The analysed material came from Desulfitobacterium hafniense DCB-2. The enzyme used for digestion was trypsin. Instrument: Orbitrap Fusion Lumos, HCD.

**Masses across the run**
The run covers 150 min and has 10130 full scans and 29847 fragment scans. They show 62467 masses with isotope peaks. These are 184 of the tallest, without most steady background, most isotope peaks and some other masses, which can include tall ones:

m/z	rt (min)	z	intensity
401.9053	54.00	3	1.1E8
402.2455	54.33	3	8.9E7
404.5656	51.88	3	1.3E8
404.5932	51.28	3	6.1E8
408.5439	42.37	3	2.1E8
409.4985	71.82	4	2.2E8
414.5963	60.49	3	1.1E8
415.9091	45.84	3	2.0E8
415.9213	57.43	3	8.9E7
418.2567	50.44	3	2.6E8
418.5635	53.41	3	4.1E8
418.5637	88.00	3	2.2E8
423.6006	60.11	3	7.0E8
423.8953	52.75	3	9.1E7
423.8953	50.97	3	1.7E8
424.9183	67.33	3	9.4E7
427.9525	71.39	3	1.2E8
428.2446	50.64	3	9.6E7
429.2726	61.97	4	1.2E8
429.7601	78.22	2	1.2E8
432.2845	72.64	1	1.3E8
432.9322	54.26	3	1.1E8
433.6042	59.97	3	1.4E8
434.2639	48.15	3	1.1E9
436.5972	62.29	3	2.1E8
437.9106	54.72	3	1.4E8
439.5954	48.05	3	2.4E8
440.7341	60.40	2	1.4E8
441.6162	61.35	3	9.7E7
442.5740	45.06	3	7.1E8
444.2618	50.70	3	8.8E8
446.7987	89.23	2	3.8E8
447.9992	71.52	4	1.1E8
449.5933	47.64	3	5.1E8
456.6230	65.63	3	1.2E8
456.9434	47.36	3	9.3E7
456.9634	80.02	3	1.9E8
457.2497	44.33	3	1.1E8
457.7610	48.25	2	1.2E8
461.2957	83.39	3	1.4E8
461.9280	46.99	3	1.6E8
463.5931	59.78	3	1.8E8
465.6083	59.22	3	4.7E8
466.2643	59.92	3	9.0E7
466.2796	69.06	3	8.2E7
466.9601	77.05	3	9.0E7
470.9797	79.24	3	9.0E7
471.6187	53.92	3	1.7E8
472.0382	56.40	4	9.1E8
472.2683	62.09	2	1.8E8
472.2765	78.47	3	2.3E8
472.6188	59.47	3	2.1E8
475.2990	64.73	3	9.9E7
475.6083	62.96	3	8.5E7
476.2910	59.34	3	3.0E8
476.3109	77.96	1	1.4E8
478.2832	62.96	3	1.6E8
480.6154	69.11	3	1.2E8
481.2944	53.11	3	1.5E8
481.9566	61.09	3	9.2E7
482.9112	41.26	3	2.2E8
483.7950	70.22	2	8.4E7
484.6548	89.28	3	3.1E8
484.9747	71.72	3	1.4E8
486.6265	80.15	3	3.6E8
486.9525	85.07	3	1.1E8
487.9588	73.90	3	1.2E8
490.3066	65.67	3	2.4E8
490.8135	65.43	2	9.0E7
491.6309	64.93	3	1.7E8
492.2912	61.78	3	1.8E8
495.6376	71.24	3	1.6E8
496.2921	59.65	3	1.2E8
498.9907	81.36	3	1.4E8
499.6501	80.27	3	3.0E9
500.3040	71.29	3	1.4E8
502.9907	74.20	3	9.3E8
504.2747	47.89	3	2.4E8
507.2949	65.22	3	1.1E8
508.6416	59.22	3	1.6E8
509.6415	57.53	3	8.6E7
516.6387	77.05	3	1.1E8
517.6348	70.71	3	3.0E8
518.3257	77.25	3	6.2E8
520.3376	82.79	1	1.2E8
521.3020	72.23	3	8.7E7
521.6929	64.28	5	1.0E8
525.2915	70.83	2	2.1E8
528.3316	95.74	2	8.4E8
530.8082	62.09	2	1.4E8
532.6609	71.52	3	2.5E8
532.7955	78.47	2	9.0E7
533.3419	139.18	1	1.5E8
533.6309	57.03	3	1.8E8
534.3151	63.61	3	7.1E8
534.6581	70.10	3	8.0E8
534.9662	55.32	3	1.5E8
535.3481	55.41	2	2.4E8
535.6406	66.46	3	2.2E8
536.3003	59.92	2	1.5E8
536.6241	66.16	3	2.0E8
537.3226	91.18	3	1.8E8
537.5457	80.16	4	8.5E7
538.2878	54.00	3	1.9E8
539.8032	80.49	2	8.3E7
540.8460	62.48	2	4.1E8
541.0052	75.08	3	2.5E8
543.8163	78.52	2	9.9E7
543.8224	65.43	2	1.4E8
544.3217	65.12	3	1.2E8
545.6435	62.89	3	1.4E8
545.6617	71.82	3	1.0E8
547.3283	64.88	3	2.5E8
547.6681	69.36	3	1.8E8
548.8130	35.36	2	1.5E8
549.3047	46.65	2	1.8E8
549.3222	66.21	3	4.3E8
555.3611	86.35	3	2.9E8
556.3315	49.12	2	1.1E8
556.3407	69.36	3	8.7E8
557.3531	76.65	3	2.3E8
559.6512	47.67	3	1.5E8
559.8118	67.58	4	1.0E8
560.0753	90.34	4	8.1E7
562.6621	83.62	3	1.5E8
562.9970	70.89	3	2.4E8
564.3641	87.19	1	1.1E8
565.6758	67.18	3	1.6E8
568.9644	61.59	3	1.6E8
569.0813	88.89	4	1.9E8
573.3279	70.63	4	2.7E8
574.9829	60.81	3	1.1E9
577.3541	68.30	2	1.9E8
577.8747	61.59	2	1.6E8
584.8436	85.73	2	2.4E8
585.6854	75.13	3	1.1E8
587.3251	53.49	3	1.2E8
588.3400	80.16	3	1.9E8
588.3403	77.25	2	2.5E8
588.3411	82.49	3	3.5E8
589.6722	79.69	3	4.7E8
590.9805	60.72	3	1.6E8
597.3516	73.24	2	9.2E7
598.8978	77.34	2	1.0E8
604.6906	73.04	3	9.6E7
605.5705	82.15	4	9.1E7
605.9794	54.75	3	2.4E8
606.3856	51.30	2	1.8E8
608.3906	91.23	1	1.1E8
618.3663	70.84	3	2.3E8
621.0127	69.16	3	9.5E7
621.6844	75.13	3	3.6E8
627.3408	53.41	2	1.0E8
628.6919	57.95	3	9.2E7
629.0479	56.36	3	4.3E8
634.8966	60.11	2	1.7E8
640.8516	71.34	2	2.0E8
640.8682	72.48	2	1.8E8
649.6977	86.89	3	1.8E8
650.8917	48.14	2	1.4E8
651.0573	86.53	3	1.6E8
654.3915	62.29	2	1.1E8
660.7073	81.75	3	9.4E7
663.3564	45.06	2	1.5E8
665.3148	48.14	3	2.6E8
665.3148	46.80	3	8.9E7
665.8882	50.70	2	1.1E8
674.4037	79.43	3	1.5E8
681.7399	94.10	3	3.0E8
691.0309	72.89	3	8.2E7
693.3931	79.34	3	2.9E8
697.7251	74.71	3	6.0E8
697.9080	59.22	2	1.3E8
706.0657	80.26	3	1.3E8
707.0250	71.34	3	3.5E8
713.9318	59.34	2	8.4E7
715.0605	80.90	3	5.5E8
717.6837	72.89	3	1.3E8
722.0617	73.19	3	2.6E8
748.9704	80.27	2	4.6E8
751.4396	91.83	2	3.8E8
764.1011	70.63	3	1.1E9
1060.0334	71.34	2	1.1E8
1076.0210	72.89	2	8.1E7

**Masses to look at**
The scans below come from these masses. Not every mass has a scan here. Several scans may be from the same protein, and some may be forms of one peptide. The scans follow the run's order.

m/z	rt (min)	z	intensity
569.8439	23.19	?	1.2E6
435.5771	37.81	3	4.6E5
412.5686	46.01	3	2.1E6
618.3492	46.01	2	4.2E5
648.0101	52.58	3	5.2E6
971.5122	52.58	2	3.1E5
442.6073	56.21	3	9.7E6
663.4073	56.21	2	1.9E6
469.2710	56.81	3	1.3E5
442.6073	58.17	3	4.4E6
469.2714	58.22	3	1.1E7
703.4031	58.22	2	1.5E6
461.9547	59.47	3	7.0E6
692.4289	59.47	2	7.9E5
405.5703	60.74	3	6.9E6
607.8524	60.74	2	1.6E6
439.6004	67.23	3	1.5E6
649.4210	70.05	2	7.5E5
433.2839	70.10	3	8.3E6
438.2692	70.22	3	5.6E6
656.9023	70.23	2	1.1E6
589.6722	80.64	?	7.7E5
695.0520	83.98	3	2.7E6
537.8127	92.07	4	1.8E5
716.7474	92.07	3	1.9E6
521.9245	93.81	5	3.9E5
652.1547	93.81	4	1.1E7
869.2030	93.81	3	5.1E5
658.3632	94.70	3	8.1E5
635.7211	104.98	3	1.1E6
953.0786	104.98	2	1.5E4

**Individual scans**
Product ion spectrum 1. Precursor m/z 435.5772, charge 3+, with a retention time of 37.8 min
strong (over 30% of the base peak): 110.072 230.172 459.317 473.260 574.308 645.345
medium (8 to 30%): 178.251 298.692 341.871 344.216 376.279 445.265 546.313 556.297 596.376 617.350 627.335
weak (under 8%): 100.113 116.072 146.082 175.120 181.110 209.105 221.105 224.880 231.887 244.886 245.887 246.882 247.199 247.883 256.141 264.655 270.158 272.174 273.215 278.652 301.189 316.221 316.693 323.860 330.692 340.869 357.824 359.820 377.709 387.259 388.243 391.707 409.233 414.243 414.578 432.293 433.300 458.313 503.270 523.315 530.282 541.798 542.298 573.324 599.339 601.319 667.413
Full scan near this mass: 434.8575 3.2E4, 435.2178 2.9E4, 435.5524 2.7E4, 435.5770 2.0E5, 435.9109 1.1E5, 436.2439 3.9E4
Ions assigned: 376.28 -> y1 +K[TMT6plex], 523.32 -> y2 +M[Oxidation], 330.69 -> y3++ +H, 344.22 -> b1 +[TMT6plex]-N, 473.26 -> b2 +E, 574.31 -> b3 +T, 645.35 -> b4 +A, 391.71 -> b5++ +H, 459.32 -> y2-CH4SO, 596.38 -> y3-CH4SO, 298.69 -> y3-CH4SO++, 667.41 -> y4-CH4SO, 556.30 -> b3-H2O, 627.34 -> b4-H2O, 316.22 -> a1, 445.27 -> a2, 546.31 -> a3, 617.35 -> a4, 414.24 -> precursor-CH4SO+++, 181.11 -> int(AH-CO), 209.11 -> int(AH), 110.07 -> imm H, 230.17 -> cleaved tag, 414.58 -> precursor-CH4SO+++ iso1
Match: [TMT6plex]-NETAHM[Oxidation]K[TMT6plex], very strong

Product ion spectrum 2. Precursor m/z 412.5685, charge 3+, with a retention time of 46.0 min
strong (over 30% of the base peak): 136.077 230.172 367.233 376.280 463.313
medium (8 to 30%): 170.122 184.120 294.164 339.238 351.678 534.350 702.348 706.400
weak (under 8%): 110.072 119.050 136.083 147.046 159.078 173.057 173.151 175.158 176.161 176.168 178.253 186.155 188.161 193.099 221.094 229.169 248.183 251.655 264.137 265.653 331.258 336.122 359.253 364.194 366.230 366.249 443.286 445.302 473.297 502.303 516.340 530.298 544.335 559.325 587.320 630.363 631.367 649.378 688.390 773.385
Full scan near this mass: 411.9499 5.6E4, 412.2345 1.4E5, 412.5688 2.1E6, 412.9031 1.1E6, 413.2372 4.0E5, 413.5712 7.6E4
Ions assigned: 376.28 -> y1 +K[TMT6plex], 463.31 -> y2 +S, 534.35 -> y3 +A, 649.38 -> y4 +D, 706.40 -> y5 +G, 367.23 -> b1 +[TMT6plex]-H, 184.12 -> b1++, 530.30 -> b2 +Y, 265.65 -> b2++, 587.32 -> b3 +G, 294.16 -> b3++, 702.35 -> b4 +D, 351.68 -> b4++, 773.39 -> b5 +A, 359.25 -> y1-NH3, 445.30 -> y2-H2O, 516.34 -> y3-H2O, 631.37 -> y4-H2O, 688.39 -> y5-H2O, 339.24 -> a1, 502.30 -> a2, 559.33 -> a3, 159.08 -> int(AS), 173.06 -> int(GD), 193.10 -> int(YG-CO), 221.09 -> int(YG), 336.12 -> int(YGD), 110.07 -> imm H, 136.08 -> imm Y, 230.17 -> cleaved tag
Match: [TMT6plex]-HYGDASK[TMT6plex], very strong

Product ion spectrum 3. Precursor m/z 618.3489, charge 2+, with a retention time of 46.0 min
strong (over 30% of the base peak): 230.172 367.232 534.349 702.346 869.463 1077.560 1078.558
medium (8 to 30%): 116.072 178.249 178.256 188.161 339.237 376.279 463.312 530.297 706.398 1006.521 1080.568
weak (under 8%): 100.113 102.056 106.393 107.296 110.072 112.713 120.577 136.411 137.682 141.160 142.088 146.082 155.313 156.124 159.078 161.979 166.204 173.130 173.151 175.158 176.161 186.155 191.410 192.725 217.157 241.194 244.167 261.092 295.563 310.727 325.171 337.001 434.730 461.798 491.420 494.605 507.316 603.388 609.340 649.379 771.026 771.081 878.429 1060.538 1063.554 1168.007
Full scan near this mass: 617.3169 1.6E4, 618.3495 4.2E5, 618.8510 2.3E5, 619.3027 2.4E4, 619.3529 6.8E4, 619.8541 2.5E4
Same neutral mass as scan 2, at another charge and at about the same time. The peaks in common include scan 2's b1, b2, b4, y1, y2, y3, y4 and y5.
Ions assigned: 376.28 -> y1 +K[TMT6plex], 463.31 -> y2 +S, 534.35 -> y3 +A, 649.38 -> y4 +D, 706.40 -> y5 +G, 869.46 -> y6 +Y, 367.23 -> b1 +[TMT6plex]-H, 530.30 -> b2 +Y, 702.35 -> b4 +GD, 339.24 -> a1, 609.34 -> precursor-H2O++, 110.07 -> imm H, 230.17 -> cleaved tag
Match: [TMT6plex]-HYGDASK[TMT6plex], very strong

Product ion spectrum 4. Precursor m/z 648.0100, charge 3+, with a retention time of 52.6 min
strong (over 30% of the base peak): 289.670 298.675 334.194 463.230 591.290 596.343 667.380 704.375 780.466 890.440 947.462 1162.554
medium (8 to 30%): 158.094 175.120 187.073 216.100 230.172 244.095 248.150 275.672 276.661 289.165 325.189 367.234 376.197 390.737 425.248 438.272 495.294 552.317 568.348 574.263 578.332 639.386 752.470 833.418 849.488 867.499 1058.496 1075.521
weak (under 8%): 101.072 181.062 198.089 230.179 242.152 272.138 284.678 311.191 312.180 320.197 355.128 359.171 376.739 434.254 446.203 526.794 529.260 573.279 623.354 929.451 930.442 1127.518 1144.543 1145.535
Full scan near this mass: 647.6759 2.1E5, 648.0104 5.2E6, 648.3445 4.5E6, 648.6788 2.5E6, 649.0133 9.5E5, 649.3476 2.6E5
Ions assigned: 175.12 -> y1 +R, 289.17 -> y3 +GG, 376.20 -> y4 +S, 463.23 -> y5 +S, 591.29 -> y6 +Q, 704.38 -> y7 +L, 833.42 -> y8 +E, 890.44 -> y9 +G, 947.46 -> y10 +G, 1075.52 -> y11 +Q, 1162.55 -> y12 +S, 367.23 -> b1 +[TMT6plex]-H, 438.27 -> b2 +A, 495.29 -> b3 +G, 248.15 -> b3++, 596.34 -> b4 +T, 298.68 -> b4++, 667.38 -> b5 +A, 334.19 -> b5++, 780.47 -> b6 +L, 390.74 -> b6++, 867.50 -> b7 +S, 434.25 -> b7++, 526.79 -> b9++ +QG, 158.09 -> y1-NH3, 272.14 -> y3-NH3, 359.17 -> y4-NH3, 446.20 -> y5-NH3, 573.28 -> y6-H2O, 574.26 -> y6-NH3, 929.45 -> y10-H2O, 930.44 -> y10-NH3, 1058.50 -> y11-NH3, 529.26 -> y11-H2O++, 1144.54 -> y12-H2O, 1145.54 -> y12-NH3, 578.33 -> b4-H2O, 289.67 -> b4-H2O++, 325.19 -> b5-H2O++, 849.49 -> b7-H2O, 425.25 -> b7-H2O++, 568.35 -> a4, 639.39 -> a5, 752.47 -> a6, 187.07 -> int(GE), 198.09 -> int(SQ-H2O), 216.10 -> int(SQ), 242.15 -> int(LQ), 244.10 -> int(GGE), 101.07 -> imm Q, 230.17 -> cleaved tag
Match: [TMT6plex]-HAGTALSQGGELQSSGGR, very strong

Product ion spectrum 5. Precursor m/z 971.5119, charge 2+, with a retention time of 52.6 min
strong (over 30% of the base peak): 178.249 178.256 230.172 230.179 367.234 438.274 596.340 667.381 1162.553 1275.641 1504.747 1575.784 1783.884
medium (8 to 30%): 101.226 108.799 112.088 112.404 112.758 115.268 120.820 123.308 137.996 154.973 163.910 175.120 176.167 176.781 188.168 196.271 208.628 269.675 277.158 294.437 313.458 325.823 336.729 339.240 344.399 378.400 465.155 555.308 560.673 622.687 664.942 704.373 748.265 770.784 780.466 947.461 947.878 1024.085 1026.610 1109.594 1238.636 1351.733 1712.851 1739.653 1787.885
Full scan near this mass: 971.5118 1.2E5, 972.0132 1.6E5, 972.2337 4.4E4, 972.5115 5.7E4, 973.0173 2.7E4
The same neutral mass as scan 4, in a different charge state and at about the same time. The peaks in common include that scan's b2, b4, b5, b6, y1, y7, y10 and y12.
Ions assigned: 175.12 -> y1 +R, 704.37 -> y7, 947.46 -> y10 +GGE, 1162.55 -> y12 +SQ, 1275.64 -> y13 +L, 1504.75 -> y16 +GTA, 1575.78 -> y17 +A, 367.23 -> b1 +[TMT6plex]-H, 438.27 -> b2 +A, 596.34 -> b4 +GT, 667.38 -> b5 +A, 780.47 -> b6 +L, 1109.59 -> b10, 555.31 -> b10++, 1238.64 -> b11 +E, 1351.73 -> b12 +L, 339.24 -> a1, 112.09 -> imm R-NH3, 230.17 -> cleaved tag
Match: [TMT6plex]-HAGTALSQGGELQSSGGR, very strong

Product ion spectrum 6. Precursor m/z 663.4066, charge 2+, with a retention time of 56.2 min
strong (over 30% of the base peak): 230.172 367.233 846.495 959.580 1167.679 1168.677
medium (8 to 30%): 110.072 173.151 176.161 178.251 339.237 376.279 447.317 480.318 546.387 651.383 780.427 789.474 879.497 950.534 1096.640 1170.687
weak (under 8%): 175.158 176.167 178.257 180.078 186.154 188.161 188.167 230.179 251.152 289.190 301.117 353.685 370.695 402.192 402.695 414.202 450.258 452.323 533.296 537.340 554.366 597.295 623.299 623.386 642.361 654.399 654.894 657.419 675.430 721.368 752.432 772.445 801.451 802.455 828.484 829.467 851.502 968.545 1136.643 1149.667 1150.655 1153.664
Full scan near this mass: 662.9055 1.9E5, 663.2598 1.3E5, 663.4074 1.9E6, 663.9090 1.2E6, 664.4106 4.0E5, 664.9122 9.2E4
Ions assigned: 376.28 -> y1 +K[TMT6plex], 447.32 -> y2 +A, 546.39 -> y3 +V, 675.43 -> y4 +E, 789.47 -> y5 +N, 846.50 -> y6 +G, 959.58 -> y7 +L, 367.23 -> b1 +[TMT6plex]-H, 480.32 -> b2 +L, 537.34 -> b3 +G, 651.38 -> b4 +N, 780.43 -> b5 +E, 879.50 -> b6 +V, 950.53 -> b7 +A, 657.42 -> y4-H2O, 772.45 -> y5-NH3, 828.48 -> y6-H2O, 829.47 -> y6-NH3, 339.24 -> a1, 452.32 -> a2, 623.39 -> a4, 752.43 -> a5, 851.50 -> a6, 654.40 -> precursor-H2O++, 654.89 -> precursor-NH3++, 301.12 -> int(GNE), 414.20 -> int(LGNE), 110.07 -> imm H, 230.17 -> cleaved tag
Match: [TMT6plex]-HLGNEVAK[TMT6plex], very strong

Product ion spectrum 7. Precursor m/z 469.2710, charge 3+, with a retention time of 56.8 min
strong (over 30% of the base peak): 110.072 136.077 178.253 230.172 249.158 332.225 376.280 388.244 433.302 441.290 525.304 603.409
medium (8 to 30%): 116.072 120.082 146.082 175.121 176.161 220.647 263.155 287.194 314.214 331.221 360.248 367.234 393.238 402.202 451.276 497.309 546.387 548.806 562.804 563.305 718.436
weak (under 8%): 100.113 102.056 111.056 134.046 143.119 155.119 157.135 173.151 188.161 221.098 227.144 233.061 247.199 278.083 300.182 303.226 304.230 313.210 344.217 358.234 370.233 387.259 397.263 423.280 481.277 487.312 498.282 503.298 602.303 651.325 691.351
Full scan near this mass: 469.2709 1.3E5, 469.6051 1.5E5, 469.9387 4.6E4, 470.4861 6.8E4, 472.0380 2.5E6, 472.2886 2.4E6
Ions assigned: 376.28 -> y1 +K[TMT6plex], 433.30 -> y2 +G, 546.39 -> y3 +I, 603.41 -> y4 +G, 718.44 -> y5 +D, 287.19 -> b1 +[TMT6plex]-G, 388.24 -> b2 +T, 525.30 -> b3 +H, 263.16 -> b3++, 402.20 -> b5++ +YD, 370.23 -> b2-H2O, 360.25 -> a2, 497.31 -> a3, 110.07 -> imm H, 136.08 -> imm Y, 230.17 -> cleaved tag
Match: [TMT6plex]-GTHYDGIGK[TMT6plex], very strong

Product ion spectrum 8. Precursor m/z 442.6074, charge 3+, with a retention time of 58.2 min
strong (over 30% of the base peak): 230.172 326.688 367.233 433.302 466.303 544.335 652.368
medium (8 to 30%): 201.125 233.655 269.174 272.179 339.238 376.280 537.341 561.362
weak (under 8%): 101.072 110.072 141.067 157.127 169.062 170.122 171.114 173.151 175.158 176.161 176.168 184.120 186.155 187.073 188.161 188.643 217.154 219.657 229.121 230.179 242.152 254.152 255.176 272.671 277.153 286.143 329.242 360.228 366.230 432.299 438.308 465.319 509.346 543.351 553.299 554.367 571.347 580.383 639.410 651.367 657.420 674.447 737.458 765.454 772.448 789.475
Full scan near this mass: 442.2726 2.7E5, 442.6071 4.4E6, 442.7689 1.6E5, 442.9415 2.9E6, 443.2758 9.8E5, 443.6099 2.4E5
The same neutral mass as scan 6, in a different charge state, but 2 min later. The peaks in common include scan 6's b1, b3, y1 and y5.
Ions assigned: 376.28 -> y1 +K[TMT6plex], 188.64 -> y1++, 789.48 -> y5, 367.23 -> b1 +[TMT6plex]-H, 184.12 -> b1++, 537.34 -> b3 +LG, 269.17 -> b3++, 657.42 -> y4-H2O, 772.45 -> y5-NH3, 339.24 -> a1, 509.35 -> a3, 110.07 -> imm H, 230.17 -> cleaved tag
Match: [TMT6plex]-HLGNEVAK[TMT6plex], moderate

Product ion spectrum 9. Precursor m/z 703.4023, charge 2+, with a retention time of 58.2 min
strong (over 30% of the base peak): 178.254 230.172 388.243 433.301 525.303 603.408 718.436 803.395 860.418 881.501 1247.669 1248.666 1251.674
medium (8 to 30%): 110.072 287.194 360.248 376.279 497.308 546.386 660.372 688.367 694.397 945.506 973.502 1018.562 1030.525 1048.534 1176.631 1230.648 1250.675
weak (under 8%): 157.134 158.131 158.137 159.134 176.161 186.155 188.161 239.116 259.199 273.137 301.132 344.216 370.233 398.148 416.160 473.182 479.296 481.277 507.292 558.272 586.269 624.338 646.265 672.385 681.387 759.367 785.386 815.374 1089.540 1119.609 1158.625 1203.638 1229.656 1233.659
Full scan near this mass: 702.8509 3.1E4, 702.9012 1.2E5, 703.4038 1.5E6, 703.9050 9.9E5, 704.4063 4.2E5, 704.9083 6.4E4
The same neutral mass as scan 7, at another charge. Shared peaks include that scan's b1, b2, b3, y1, y2, y3, y4 and y5.
Ions assigned: 376.28 -> y1 +K[TMT6plex], 433.30 -> y2 +G, 546.39 -> y3 +I, 603.41 -> y4 +G, 718.44 -> y5 +D, 881.50 -> y6 +Y, 1018.56 -> y7 +H, 1119.61 -> y8 +T, 287.19 -> b1 +[TMT6plex]-G, 388.24 -> b2 +T, 525.30 -> b3 +H, 688.37 -> b4 +Y, 803.40 -> b5 +D, 860.42 -> b6 +G, 973.50 -> b7 +I, 1030.53 -> b8 +G, 370.23 -> b2-H2O, 507.29 -> b3-H2O, 785.39 -> b5-H2O, 259.20 -> a1, 360.25 -> a2, 497.31 -> a3, 660.37 -> a4, 945.51 -> a7, 694.40 -> precursor-H2O++, 239.12 -> int(TH), 273.14 -> int(HY-CO), 301.13 -> int(HY), 416.16 -> int(HYD), 473.18 -> int(HYDG), 110.07 -> imm H, 230.17 -> cleaved tag
Match: [TMT6plex]-GTHYDGIGK[TMT6plex], very strong

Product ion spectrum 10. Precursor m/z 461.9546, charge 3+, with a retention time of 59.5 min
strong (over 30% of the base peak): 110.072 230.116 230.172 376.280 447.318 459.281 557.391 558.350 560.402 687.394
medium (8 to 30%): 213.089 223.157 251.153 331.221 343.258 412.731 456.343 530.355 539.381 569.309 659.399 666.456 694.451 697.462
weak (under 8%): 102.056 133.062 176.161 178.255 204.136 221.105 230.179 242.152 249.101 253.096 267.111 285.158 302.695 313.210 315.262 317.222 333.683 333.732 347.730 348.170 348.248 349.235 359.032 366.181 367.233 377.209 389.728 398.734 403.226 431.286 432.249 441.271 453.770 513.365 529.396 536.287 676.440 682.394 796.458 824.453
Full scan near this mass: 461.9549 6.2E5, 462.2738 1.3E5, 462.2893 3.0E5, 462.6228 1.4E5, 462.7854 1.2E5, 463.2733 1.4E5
Ions assigned: 376.28 -> y1 +K[TMT6plex], 447.32 -> y2 +A, 560.40 -> y3 +L, 697.46 -> y4 +H, 349.24 -> y4++, 331.22 -> b1 +[TMT6plex]-T, 459.28 -> b2 +Q, 558.35 -> b3 +V, 687.39 -> b4 +E, 824.45 -> b5 +H, 412.73 -> b5++, 441.27 -> b2-H2O, 431.29 -> a2, 530.36 -> a3, 659.40 -> a4, 796.46 -> a5, 223.16 -> int(HL-CO), 249.10 -> int(EH-H2O), 251.15 -> int(HL), 267.11 -> int(EH), 348.17 -> int(VEH-H2O), 366.18 -> int(VEH), 102.06 -> imm E, 110.07 -> imm H, 230.17 -> cleaved tag
Match: [TMT6plex]-TQVEHLAK[TMT6plex], very strong

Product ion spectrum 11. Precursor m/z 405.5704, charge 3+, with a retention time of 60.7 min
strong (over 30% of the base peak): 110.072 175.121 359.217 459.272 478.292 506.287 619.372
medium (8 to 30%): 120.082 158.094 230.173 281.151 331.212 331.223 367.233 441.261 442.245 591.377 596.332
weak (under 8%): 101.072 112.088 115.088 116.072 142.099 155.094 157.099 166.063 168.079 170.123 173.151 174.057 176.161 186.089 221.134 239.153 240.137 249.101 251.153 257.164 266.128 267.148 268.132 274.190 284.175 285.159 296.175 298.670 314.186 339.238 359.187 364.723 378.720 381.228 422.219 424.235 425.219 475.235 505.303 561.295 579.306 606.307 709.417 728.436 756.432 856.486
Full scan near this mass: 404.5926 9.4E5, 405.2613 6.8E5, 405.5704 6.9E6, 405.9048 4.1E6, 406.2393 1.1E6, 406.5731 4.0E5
Ions assigned: 175.12 -> y1 +R, 274.19 -> y2 +V, 331.21 -> y3 +G, 459.27 -> y4 +Q, 596.33 -> y5 +H, 298.67 -> y5++, 709.42 -> y6 +L, 856.49 -> y7 +F, 359.22 -> b1 +[TMT6plex]-E, 506.29 -> b2 +F, 619.37 -> b3 +L, 756.43 -> b4 +H, 378.72 -> b4++, 158.09 -> y1-NH3, 257.16 -> y2-NH3, 314.19 -> y3-NH3, 441.26 -> y4-H2O, 442.25 -> y4-NH3, 579.31 -> y5-NH3, 331.22 -> a1, 478.29 -> a2, 591.38 -> a3, 728.44 -> a4, 157.10 -> int(GV), 186.09 -> int(QG), 251.15 -> int(LH), 266.13 -> int(HQ), 285.16 -> int(QGV), 422.22 -> int(HQGV), 101.07 -> imm Q, 110.07 -> imm H, 112.09 -> imm R-NH3, 120.08 -> imm F, 230.17 -> cleaved tag
Match: [TMT6plex]-EFLHQGVR, very strong

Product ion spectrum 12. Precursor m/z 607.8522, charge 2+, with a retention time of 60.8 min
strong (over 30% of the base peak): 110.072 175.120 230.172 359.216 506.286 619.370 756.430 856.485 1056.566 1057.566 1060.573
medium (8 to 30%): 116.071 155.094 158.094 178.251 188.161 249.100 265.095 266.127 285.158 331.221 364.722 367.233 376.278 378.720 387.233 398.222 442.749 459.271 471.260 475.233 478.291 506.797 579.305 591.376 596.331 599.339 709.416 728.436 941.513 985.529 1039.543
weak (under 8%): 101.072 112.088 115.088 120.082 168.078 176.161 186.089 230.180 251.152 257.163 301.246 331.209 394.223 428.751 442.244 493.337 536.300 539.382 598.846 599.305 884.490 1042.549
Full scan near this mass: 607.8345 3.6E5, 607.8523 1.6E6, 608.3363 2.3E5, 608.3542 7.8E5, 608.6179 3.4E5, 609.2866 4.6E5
Same neutral mass as scan 11, at another charge and at about the same time. The peaks in common include that scan's b4, b4++, y1, y3, y4, y5, y6 and y7.
Ions assigned: 175.12 -> y1 +R, 331.21 -> y3 +GV, 459.27 -> y4 +Q, 596.33 -> y5 +H, 709.42 -> y6 +L, 856.49 -> y7 +F, 428.75 -> y7++, 359.22 -> b1 +[TMT6plex]-E, 506.29 -> b2 +F, 619.37 -> b3 +L, 756.43 -> b4 +H, 378.72 -> b4++, 884.49 -> b5 +Q, 442.75 -> b5++, 941.51 -> b6 +G, 471.26 -> b6++, 158.09 -> y1-NH3, 257.16 -> y2-NH3, 442.24 -> y4-NH3, 579.31 -> y5-NH3, 331.22 -> a1, 478.29 -> a2, 591.38 -> a3, 728.44 -> a4, 598.85 -> precursor-H2O++, 599.34 -> precursor-NH3++, 186.09 -> int(QG), 251.15 -> int(LH), 266.13 -> int(HQ), 285.16 -> int(QGV), 398.22 -> int(FLH), 101.07 -> imm Q, 110.07 -> imm H, 112.09 -> imm R-NH3, 120.08 -> imm F, 230.17 -> cleaved tag
Match: [TMT6plex]-EFLHQGVR, very strong

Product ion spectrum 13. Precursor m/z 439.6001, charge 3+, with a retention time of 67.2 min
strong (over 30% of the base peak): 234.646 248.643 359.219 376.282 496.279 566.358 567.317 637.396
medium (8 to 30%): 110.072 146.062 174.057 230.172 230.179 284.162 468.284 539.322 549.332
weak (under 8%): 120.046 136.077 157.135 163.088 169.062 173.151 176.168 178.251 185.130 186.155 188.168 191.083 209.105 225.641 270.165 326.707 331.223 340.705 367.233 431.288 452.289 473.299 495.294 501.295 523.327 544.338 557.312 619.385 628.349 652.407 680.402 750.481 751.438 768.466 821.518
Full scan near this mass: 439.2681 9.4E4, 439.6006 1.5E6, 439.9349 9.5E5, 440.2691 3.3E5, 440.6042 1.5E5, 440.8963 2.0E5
Ions assigned: 376.28 -> y1 +K[TMT6plex], 566.36 -> y2 +W[Trp->Kynurenin], 637.40 -> y3 +A, 750.48 -> y4 +L, 821.52 -> y5 +A, 359.22 -> b1 +[TMT6plex]-E, 496.28 -> b2 +H, 248.64 -> b2++, 567.32 -> b3 +A, 284.16 -> b3++, 680.40 -> b4 +L, 340.71 -> b4++, 751.44 -> b5 +A, 549.33 -> y2-NH3, 619.39 -> y3-H2O, 367.23 -> y4-NH3++, 331.22 -> a1, 468.28 -> a2, 539.32 -> a3, 652.41 -> a4, 157.14 -> int(AL-CO), 185.13 -> int(AL), 209.11 -> int(HA), 110.07 -> imm H, 230.17 -> cleaved tag
Match: [TMT6plex]-EHALAW[Trp->Kynurenin]K[TMT6plex], strong

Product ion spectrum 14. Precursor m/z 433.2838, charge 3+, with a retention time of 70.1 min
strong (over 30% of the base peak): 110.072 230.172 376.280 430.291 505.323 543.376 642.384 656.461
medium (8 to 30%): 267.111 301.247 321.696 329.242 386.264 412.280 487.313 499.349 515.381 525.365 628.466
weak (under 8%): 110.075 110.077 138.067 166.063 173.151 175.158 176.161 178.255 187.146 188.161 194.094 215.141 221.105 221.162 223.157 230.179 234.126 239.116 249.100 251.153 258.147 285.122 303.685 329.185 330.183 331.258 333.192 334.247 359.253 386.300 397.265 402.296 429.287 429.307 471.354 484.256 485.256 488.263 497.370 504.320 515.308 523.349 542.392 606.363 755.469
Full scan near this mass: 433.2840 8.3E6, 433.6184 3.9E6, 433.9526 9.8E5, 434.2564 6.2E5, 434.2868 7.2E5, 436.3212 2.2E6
Ions assigned: 376.28 -> y1 +K[TMT6plex], 505.32 -> y2 +E, 642.38 -> y3 +H, 321.70 -> y3++, 755.47 -> y4 +I, 329.24 -> b1 +[TMT6plex]-V, 430.29 -> b2 +T, 543.38 -> b3 +L, 656.46 -> b4 +I, 397.27 -> b5++ +H, 359.25 -> y1-NH3, 487.31 -> y2-H2O, 412.28 -> b2-H2O, 525.37 -> b3-H2O, 301.25 -> a1, 402.30 -> a2, 515.38 -> a3, 628.47 -> a4, 187.15 -> int(TL-CO), 215.14 -> int(TL), 223.16 -> int(IH-CO), 239.12 -> int(HE-CO), 249.10 -> int(HE-H2O), 251.15 -> int(IH), 267.11 -> int(HE), 110.07 -> imm H, 230.17 -> cleaved tag
Match: [TMT6plex]-VTLIHEK[TMT6plex], very strong

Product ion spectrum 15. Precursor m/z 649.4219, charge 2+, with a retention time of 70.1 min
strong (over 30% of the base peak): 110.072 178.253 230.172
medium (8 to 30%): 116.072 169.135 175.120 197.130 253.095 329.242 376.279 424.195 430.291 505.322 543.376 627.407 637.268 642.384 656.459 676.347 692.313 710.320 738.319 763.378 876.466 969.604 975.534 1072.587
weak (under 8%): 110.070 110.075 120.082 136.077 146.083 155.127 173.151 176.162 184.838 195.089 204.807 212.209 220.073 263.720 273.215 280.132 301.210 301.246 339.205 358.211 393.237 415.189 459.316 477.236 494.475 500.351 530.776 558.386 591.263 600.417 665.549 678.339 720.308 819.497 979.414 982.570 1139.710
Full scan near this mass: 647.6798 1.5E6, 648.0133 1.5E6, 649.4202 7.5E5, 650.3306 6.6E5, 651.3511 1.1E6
The same neutral mass as scan 14, at another charge and at about the same time. The peaks in common include that scan's b1, b2, b3, b4, y1, y2 and y3.
Ions assigned: 376.28 -> y1 +K[TMT6plex], 505.32 -> y2 +E, 642.38 -> y3 +H, 969.60 -> y6 +TLI, 329.24 -> b1 +[TMT6plex]-V, 430.29 -> b2 +T, 543.38 -> b3 +L, 656.46 -> b4 +I, 301.25 -> a1, 110.07 -> imm H, 230.17 -> cleaved tag
Match: [TMT6plex]-VTLIHEK[TMT6plex], very strong

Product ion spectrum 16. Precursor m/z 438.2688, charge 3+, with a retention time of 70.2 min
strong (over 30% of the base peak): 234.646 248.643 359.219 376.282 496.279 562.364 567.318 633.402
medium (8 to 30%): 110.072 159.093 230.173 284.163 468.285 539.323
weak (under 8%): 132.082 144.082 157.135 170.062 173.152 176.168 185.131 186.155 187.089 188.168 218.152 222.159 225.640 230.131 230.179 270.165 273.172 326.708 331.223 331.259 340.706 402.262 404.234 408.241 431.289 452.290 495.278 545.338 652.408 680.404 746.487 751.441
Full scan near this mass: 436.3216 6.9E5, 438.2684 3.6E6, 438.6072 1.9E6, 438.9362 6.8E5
Relative to scan 13, this peptide measures about 3.99 Da lighter. The peaks in common include scan 13's b2, b2++, b3, b3++, b4, b4++, b5 and y1. Shifted by that mass: that scan's y2 to 562.36, y3 to 633.40, y4 to 746.49.
Ions assigned: 376.28 -> y1 +K[TMT6plex], 562.36 -> y2 +W, 633.40 -> y3 +A, 746.49 -> y4 +L, 359.22 -> b1 +[TMT6plex]-E, 496.28 -> b2 +H, 248.64 -> b2++, 567.32 -> b3 +A, 284.16 -> b3++, 680.40 -> b4 +L, 340.71 -> b4++, 751.44 -> b5 +A, 545.34 -> y2-NH3, 273.17 -> y2-NH3++, 331.22 -> a1, 468.29 -> a2, 539.32 -> a3, 652.41 -> a4, 157.14 -> int(AL-CO), 185.13 -> int(AL), 110.07 -> imm H, 159.09 -> imm W, 230.17 -> cleaved tag
Match: [TMT6plex]-EHALAWK[TMT6plex], very strong

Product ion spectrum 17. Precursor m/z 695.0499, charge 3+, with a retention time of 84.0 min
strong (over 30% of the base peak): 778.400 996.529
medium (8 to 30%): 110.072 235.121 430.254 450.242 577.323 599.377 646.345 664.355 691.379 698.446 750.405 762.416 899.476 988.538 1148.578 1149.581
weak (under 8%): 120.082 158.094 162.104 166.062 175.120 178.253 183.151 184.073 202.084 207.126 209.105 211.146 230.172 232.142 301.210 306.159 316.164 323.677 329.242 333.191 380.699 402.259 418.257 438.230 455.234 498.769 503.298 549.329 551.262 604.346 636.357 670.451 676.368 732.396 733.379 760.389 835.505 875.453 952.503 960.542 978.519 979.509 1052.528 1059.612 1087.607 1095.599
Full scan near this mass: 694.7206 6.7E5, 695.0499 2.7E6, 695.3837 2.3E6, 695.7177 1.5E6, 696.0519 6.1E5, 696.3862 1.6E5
Ions assigned: 175.12 -> y1 +R, 232.14 -> y2 +G, 333.19 -> y3 +T, 503.30 -> y5 +GI, 604.35 -> y6 +T, 691.38 -> y7 +S, 762.42 -> y8 +A, 899.48 -> y9 +H, 450.24 -> y9++, 996.53 -> y10 +P, 498.77 -> y10++, 1095.60 -> y11 +V, 301.21 -> b1 +[TMT6plex]-A, 430.25 -> b2 +E, 577.32 -> b3 +F, 664.36 -> b4 +S, 778.40 -> b5 +N, 875.45 -> b6 +P, 988.54 -> b7 +L, 1087.61 -> b8 +V, 158.09 -> y1-NH3, 316.16 -> y3-NH3, 978.52 -> y10-H2O, 979.51 -> y10-NH3, 646.35 -> b4-H2O, 760.39 -> b5-H2O, 402.26 -> a2, 549.33 -> a3, 636.36 -> a4, 750.41 -> a5, 960.54 -> a7, 1059.61 -> a8, 183.15 -> int(PL-CO), 184.07 -> int(SN-H2O), 202.08 -> int(SN), 207.13 -> int(PH-CO), 209.11 -> int(HA), 211.15 -> int(PL), 235.12 -> int(PH), 306.16 -> int(PHA), 551.26 -> int(PHASTG), 110.07 -> imm H, 120.08 -> imm F, 230.17 -> cleaved tag
Match: [TMT6plex]-AEFSNPLVPHASTGITGR, very strong
Likely co-fragmented peptide: [TMT6plex]-VVNGVHVPGNGFSVSVER [z=3] - 599.38 -> b4, 676.37 -> y6, 698.45 -> b5, 835.51 -> b6, 1148.58 -> y11

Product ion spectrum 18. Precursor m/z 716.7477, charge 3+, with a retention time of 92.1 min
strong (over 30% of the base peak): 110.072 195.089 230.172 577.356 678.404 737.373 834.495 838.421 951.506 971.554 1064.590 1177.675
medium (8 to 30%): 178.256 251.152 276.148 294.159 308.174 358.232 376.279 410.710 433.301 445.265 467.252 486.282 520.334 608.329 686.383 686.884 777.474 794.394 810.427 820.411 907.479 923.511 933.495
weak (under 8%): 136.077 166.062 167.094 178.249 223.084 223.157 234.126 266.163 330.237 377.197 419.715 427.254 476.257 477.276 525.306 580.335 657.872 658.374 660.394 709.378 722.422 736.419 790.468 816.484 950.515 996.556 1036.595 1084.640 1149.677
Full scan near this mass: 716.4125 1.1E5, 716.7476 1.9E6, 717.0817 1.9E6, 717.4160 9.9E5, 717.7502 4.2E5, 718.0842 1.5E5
Ions assigned: 376.28 -> y1 +K[TMT6plex], 433.30 -> y2 +G, 520.33 -> y3 +S, 577.36 -> y4 +G, 678.40 -> y5 +T, 777.47 -> y6 +V, 834.50 -> y7 +G, 971.55 -> y8 +H, 486.28 -> y8++, 1084.64 -> y9 +L, 358.23 -> b1 +[TMT6plex]-Q, 445.27 -> b2 +S, 608.33 -> b3 +Y, 737.37 -> b4 +E, 838.42 -> b5 +T, 951.51 -> b6 +L, 1064.59 -> b7 +L, 1177.68 -> b8 +L, 657.87 -> b9++ +H, 686.38 -> b10++ +G, 660.39 -> y5-H2O, 816.48 -> y7-H2O, 477.28 -> y8-H2O++, 427.25 -> b2-H2O, 820.41 -> b5-H2O, 933.50 -> b6-H2O, 330.24 -> a1, 580.34 -> a3, 709.38 -> a4, 810.43 -> a5, 923.51 -> a6, 1036.60 -> a7, 1149.68 -> a8, 167.09 -> int(HG-CO), 195.09 -> int(HG), 223.16 -> int(LH-CO), 251.15 -> int(LH), 294.16 -> int(HGV), 308.17 -> int(LHG), 110.07 -> imm H, 136.08 -> imm Y, 230.17 -> cleaved tag, 658.37 -> b9++ iso1, 686.88 -> b10++ iso1
Match: [TMT6plex]-QSYETLLLHGVTGSGK[TMT6plex], very strong

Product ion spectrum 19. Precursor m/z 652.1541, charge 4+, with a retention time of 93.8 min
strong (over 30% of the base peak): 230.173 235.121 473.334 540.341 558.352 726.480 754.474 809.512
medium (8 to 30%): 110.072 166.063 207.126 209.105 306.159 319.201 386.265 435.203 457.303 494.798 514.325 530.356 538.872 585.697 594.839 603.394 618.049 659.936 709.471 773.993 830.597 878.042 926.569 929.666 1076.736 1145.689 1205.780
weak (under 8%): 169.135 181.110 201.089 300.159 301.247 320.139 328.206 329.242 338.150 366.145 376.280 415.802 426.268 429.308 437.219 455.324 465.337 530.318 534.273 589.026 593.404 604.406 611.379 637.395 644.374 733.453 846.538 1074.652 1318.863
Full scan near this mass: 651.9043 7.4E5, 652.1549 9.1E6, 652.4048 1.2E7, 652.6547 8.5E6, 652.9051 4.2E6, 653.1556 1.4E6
Ions assigned: 376.28 -> y1 +K[TMT6plex], 473.33 -> y2 +P, 830.60 -> y3 +K[TMT6plex], 415.80 -> y3++, 929.67 -> y4 +V, 465.34 -> y4++, 1076.74 -> y5 +F, 538.87 -> y5++, 1205.78 -> y6 +E, 603.39 -> y6++, 1318.86 -> y7 +L, 659.94 -> y7++, 709.47 -> y8++ +V, 773.99 -> y9++ +E, 809.51 -> y10++ +A, 878.04 -> y11++ +H, 585.70 -> y11+++, 926.57 -> y12++ +P, 618.05 -> y12+++, 329.24 -> b1 +[TMT6plex]-V, 386.27 -> b2 +G, 457.30 -> b3 +A, 558.35 -> b4 +T, 754.47 -> b6 +PV, 494.80 -> b8++ +PH, 530.32 -> b9++ +A, 594.84 -> b10++ +E, 644.37 -> b11++ +V, 455.32 -> y2-H2O, 530.36 -> y5-NH3++, 540.34 -> b4-H2O, 637.40 -> b5-H2O, 301.25 -> a1, 429.31 -> a3, 726.48 -> a6, 181.11 -> int(HA-CO), 201.09 -> int(AE), 207.13 -> int(PH-CO), 209.11 -> int(HA), 235.12 -> int(PH), 300.16 -> int(AEV), 306.16 -> int(PHA), 320.14 -> int(HAE-H2O), 338.15 -> int(HAE), 435.20 -> int(PHAE), 437.22 -> int(HAEV), 534.27 -> int(PHAEV), 604.41 -> int(FVK[TMT6plex]), 733.45 -> int(EFVK[TMT6plex]), 110.07 -> imm H, 230.17 -> cleaved tag
Match: [TMT6plex]-VGATPVPHAEVLEFVK[TMT6plex]PK[TMT6plex], very strong

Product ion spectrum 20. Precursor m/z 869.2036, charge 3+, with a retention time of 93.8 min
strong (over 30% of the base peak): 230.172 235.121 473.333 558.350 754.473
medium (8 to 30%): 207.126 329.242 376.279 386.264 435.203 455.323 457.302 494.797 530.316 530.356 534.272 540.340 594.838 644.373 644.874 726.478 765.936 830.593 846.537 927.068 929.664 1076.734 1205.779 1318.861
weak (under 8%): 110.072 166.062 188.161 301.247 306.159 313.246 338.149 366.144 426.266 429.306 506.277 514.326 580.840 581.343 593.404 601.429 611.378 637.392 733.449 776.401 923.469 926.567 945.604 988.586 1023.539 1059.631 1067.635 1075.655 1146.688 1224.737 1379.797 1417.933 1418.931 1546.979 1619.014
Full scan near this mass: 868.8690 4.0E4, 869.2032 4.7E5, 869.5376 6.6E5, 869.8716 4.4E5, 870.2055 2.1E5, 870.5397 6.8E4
The same neutral mass as scan 19, at another charge and at about the same time. Shared peaks include scan 19's y1, y2, y3, y4, y5, y6, y7 and y12++.
Ions assigned: 376.28 -> y1 +K[TMT6plex], 473.33 -> y2 +P, 830.59 -> y3 +K[TMT6plex], 929.66 -> y4 +V, 1076.73 -> y5 +F, 1205.78 -> y6 +E, 1318.86 -> y7 +L, 1417.93 -> y8 +V, 1546.98 -> y9 +E, 926.57 -> y12++ +PHA, 329.24 -> b1 +[TMT6plex]-V, 386.26 -> b2 +G, 457.30 -> b3 +A, 558.35 -> b4 +T, 754.47 -> b6 +PV, 988.59 -> b8 +PH, 494.80 -> b8++, 1059.63 -> b9 +A, 530.32 -> b9++, 594.84 -> b10++ +E, 644.37 -> b11++ +V, 455.32 -> y2-H2O, 530.36 -> y5-NH3++, 540.34 -> b4-H2O, 637.39 -> b5-H2O, 301.25 -> a1, 429.31 -> a3, 726.48 -> a6, 207.13 -> int(PH-CO), 235.12 -> int(PH), 306.16 -> int(PHA), 338.15 -> int(HAE), 435.20 -> int(PHAE), 534.27 -> int(PHAEV), 733.45 -> int(EFVK[TMT6plex]), 110.07 -> imm H, 230.17 -> cleaved tag, 644.87 -> b11++ iso1, 927.07 -> y12++ iso1, 1418.93 -> y8 iso1
Match: [TMT6plex]-VGATPVPHAEVLEFVK[TMT6plex]PK[TMT6plex], very strong

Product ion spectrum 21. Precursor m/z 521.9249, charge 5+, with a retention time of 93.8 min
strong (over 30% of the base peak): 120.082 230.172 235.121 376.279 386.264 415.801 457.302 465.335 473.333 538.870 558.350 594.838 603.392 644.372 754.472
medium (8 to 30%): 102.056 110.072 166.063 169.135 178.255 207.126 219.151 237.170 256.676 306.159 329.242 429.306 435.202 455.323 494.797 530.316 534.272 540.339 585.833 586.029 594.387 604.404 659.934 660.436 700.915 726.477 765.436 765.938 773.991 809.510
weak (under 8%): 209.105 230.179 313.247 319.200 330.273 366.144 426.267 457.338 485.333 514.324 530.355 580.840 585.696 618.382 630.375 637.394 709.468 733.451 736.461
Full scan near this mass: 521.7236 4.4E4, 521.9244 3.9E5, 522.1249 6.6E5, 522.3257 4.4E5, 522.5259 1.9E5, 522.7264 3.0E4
The same neutral mass as scan 19, at another charge and at about the same time. Shared peaks include that scan's y4++, y5++, y6++, y7++, y8++, y9++, y10++ and y11+++.
Ions assigned: 376.28 -> y1 +K[TMT6plex], 473.33 -> y2 +P, 237.17 -> y2++, 415.80 -> y3++ +K[TMT6plex], 465.34 -> y4++ +V, 538.87 -> y5++ +F, 603.39 -> y6++ +E, 659.93 -> y7++ +L, 709.47 -> y8++ +V, 773.99 -> y9++ +E, 809.51 -> y10++ +A, 585.70 -> y11+++ +H, 329.24 -> b1 +[TMT6plex]-V, 386.26 -> b2 +G, 457.30 -> b3 +A, 558.35 -> b4 +T, 754.47 -> b6 +PV, 494.80 -> b8++ +PH, 530.32 -> b9++ +A, 594.84 -> b10++ +E, 644.37 -> b11++ +V, 700.92 -> b12++ +L, 765.44 -> b13++ +E, 455.32 -> y2-H2O, 530.36 -> y5-NH3++, 594.39 -> y6-H2O++, 540.34 -> b4-H2O, 637.39 -> b5-H2O, 736.46 -> b6-H2O, 585.83 -> b10-H2O++, 429.31 -> a3, 726.48 -> a6, 207.13 -> int(PH-CO), 209.11 -> int(HA), 235.12 -> int(PH), 306.16 -> int(PHA), 435.20 -> int(PHAE), 457.34 -> int(VK[TMT6plex]), 534.27 -> int(PHAEV), 604.40 -> int(FVK[TMT6plex]), 733.45 -> int(EFVK[TMT6plex]), 102.06 -> imm E, 110.07 -> imm H, 120.08 -> imm F, 230.17 -> cleaved tag, 586.03 -> y11+++ iso1, 660.44 -> y7++ iso1, 765.94 -> b13++ iso1
Match: [TMT6plex]-VGATPVPHAEVLEFVK[TMT6plex]PK[TMT6plex], very strong

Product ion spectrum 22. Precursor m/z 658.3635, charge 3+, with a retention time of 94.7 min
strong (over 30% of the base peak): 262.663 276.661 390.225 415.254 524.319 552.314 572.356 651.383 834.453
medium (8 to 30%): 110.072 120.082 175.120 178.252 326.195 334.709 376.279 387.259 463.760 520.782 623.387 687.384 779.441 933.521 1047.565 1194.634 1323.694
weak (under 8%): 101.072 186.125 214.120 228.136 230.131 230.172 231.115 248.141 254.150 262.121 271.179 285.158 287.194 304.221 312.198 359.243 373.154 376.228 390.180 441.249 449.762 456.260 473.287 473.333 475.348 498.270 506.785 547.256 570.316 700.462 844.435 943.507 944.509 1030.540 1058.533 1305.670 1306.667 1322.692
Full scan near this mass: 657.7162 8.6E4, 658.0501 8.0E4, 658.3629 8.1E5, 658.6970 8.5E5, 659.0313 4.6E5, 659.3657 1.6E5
Ions assigned: 175.12 -> y1 +R, 359.24 -> y3 +AL, 473.29 -> y4 +N, 572.36 -> y5 +V, 687.38 -> y6 +D, 834.45 -> y7 +F, 933.52 -> y8 +V, 1047.57 -> y9 +N, 1194.63 -> y10 +F, 1322.69 -> y11 +Q, 287.19 -> b1 +[TMT6plex]-G, 415.25 -> b2 +Q, 552.31 -> b3 +H, 276.66 -> b3++, 651.38 -> b4 +V, 326.20 -> b4++, 779.44 -> b5 +Q, 390.23 -> b5++, 463.76 -> b6++ +F, 520.78 -> b7++ +N, 570.32 -> b8++ +V, 271.18 -> y2-NH3, 456.26 -> y4-NH3, 1030.54 -> y9-NH3, 1305.67 -> y11-NH3, 387.26 -> a2, 524.32 -> a3, 623.39 -> a4, 186.13 -> int(NV-CO), 214.12 -> int(NV), 228.14 -> int(VQ), 262.12 -> int(FN), 285.16 -> int(VNA), 390.18 -> int(QFN), 101.07 -> imm Q, 110.07 -> imm H, 120.08 -> imm F, 230.17 -> cleaved tag, 1306.67 -> y11-NH3 iso1, 1323.69 -> y11 iso1
Match: [TMT6plex]-GQHVQFNVFDVNALR, very strong

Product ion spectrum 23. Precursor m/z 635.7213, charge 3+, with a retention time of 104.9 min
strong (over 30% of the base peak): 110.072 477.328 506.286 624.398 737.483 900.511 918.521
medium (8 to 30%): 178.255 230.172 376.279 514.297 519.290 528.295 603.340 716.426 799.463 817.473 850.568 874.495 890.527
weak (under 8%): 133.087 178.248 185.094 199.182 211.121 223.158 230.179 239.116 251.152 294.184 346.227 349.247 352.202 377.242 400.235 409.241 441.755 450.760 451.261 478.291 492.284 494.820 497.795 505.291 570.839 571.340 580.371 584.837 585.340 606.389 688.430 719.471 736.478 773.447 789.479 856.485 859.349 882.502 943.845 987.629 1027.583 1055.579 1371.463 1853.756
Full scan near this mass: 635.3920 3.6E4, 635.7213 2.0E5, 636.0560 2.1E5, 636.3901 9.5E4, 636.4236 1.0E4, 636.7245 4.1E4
Ions assigned: 376.28 -> y1 +K[TMT6plex], 477.33 -> y2 +T, 624.40 -> y3 +F, 737.48 -> y4 +I, 850.57 -> y5 +L, 987.63 -> y6 +H, 377.24 -> b1 +[TMT6plex]-F, 506.29 -> b2 +E, 603.34 -> b3 +P, 716.43 -> b4 +L, 817.47 -> b5 +T, 918.52 -> b6 +T, 1055.58 -> b7 +H, 528.30 -> b7++, 584.84 -> b8++ +L, 606.39 -> y3-H2O, 719.47 -> y4-H2O, 799.46 -> b5-H2O, 900.51 -> b6-H2O, 519.29 -> b7-H2O++, 349.25 -> a1, 478.29 -> a2, 688.43 -> a4, 789.48 -> a5, 890.53 -> a6, 1027.58 -> a7, 211.12 -> int(TH-CO), 223.16 -> int(HL-CO), 239.12 -> int(TH), 251.15 -> int(HL), 352.20 -> int(THL), 110.07 -> imm H, 230.17 -> cleaved tag, 585.34 -> b8++ iso1
Match: [TMT6plex]-FEPLTTHLIFTK[TMT6plex], very strong

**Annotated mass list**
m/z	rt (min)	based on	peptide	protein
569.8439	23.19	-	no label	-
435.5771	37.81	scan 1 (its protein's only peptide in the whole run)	[TMT6plex]-NETAHM[Oxidation]K[TMT6plex]	histidine kinase (B8FSQ2) (rests on one peptide)
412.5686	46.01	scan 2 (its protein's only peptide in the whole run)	[TMT6plex]-HYGDASK[TMT6plex]	Peptidoglycan-binding LysM (B8FS48) (rests on one peptide)
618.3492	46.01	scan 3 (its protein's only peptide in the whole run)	[TMT6plex]-HYGDASK[TMT6plex]	Peptidoglycan-binding LysM (B8FS48) (rests on one peptide)
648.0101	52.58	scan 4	[TMT6plex]-HAGTALSQGGELQSSGGR	purD
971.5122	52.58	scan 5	[TMT6plex]-HAGTALSQGGELQSSGGR	purD
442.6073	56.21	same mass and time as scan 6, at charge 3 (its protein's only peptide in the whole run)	[TMT6plex]-HLGNEVAK[TMT6plex]	3'-phosphate/5'-hydroxy nucleic acid ligase (B8FV64) (rests on one peptide)
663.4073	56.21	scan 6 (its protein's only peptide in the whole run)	[TMT6plex]-HLGNEVAK[TMT6plex]	3'-phosphate/5'-hydroxy nucleic acid ligase (B8FV64) (rests on one peptide)
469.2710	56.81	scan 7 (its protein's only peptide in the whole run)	[TMT6plex]-GTHYDGIGK[TMT6plex]	B3/4 domain protein (B8FSM8) (rests on one peptide)
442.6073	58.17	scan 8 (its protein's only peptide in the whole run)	[TMT6plex]-HLGNEVAK[TMT6plex] (uncertain)	3'-phosphate/5'-hydroxy nucleic acid ligase (B8FV64), if the peptide is right (rests on one peptide)
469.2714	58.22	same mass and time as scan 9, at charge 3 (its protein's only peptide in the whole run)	[TMT6plex]-GTHYDGIGK[TMT6plex]	B3/4 domain protein (B8FSM8) (rests on one peptide)
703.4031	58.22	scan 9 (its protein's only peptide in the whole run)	[TMT6plex]-GTHYDGIGK[TMT6plex]	B3/4 domain protein (B8FSM8) (rests on one peptide)
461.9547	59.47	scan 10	[TMT6plex]-TQVEHLAK[TMT6plex]	priA
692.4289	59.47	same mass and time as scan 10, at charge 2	[TMT6plex]-TQVEHLAK[TMT6plex]	priA
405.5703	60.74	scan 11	[TMT6plex]-EFLHQGVR	priA
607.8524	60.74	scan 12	[TMT6plex]-EFLHQGVR	priA
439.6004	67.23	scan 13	[TMT6plex]-EHALAW[Trp->Kynurenin]K[TMT6plex]	purD
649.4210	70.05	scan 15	[TMT6plex]-VTLIHEK[TMT6plex]	priA
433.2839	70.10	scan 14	[TMT6plex]-VTLIHEK[TMT6plex]	priA
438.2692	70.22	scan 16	[TMT6plex]-EHALAWK[TMT6plex]	purD
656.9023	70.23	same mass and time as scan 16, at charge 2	[TMT6plex]-EHALAWK[TMT6plex]	purD
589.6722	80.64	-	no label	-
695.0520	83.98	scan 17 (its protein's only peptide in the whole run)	[TMT6plex]-AEFSNPLVPHASTGITGR	4Fe-4S ferredoxin iron-sulfur binding domain protein (B8FRX5) (rests on one peptide)
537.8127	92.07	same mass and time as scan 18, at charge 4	[TMT6plex]-QSYETLLLHGVTGSGK[TMT6plex]	priA
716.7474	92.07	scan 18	[TMT6plex]-QSYETLLLHGVTGSGK[TMT6plex]	priA
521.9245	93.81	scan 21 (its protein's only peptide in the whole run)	[TMT6plex]-VGATPVPHAEVLEFVK[TMT6plex]PK[TMT6plex]	Lipoprotein (B8FP12) (rests on one peptide)
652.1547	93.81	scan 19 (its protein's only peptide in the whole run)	[TMT6plex]-VGATPVPHAEVLEFVK[TMT6plex]PK[TMT6plex]	Lipoprotein (B8FP12) (rests on one peptide)
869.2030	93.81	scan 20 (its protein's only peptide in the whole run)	[TMT6plex]-VGATPVPHAEVLEFVK[TMT6plex]PK[TMT6plex]	Lipoprotein (B8FP12) (rests on one peptide)
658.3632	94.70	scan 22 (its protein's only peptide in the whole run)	[TMT6plex]-GQHVQFNVFDVNALR	Pyruvate formate-lyase (B8G188) (rests on one peptide)
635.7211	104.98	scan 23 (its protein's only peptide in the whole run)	[TMT6plex]-FEPLTTHLIFTK[TMT6plex]	Flagellar biosynthesis protein FlhF (B8FTQ0) (rests on one peptide)
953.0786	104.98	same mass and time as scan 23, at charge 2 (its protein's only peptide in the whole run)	[TMT6plex]-FEPLTTHLIFTK[TMT6plex]	Flagellar biosynthesis protein FlhF (B8FTQ0) (rests on one peptide)

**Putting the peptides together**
- Scans 4, 5, 13 and 16: 2 peptides of Phosphoribosylamine--glycine ligase (purD, B8FP07). These scans cover residues 14-20 and 361-378 of its 419 residues.
- Scans 10, 11, 12, 14, 15 and 18: 4 peptides of Replication restart protein PriA (priA, B8FS82). These scans cover residues 165-172, 251-266, 678-684 and 746-753 of its 775 residues.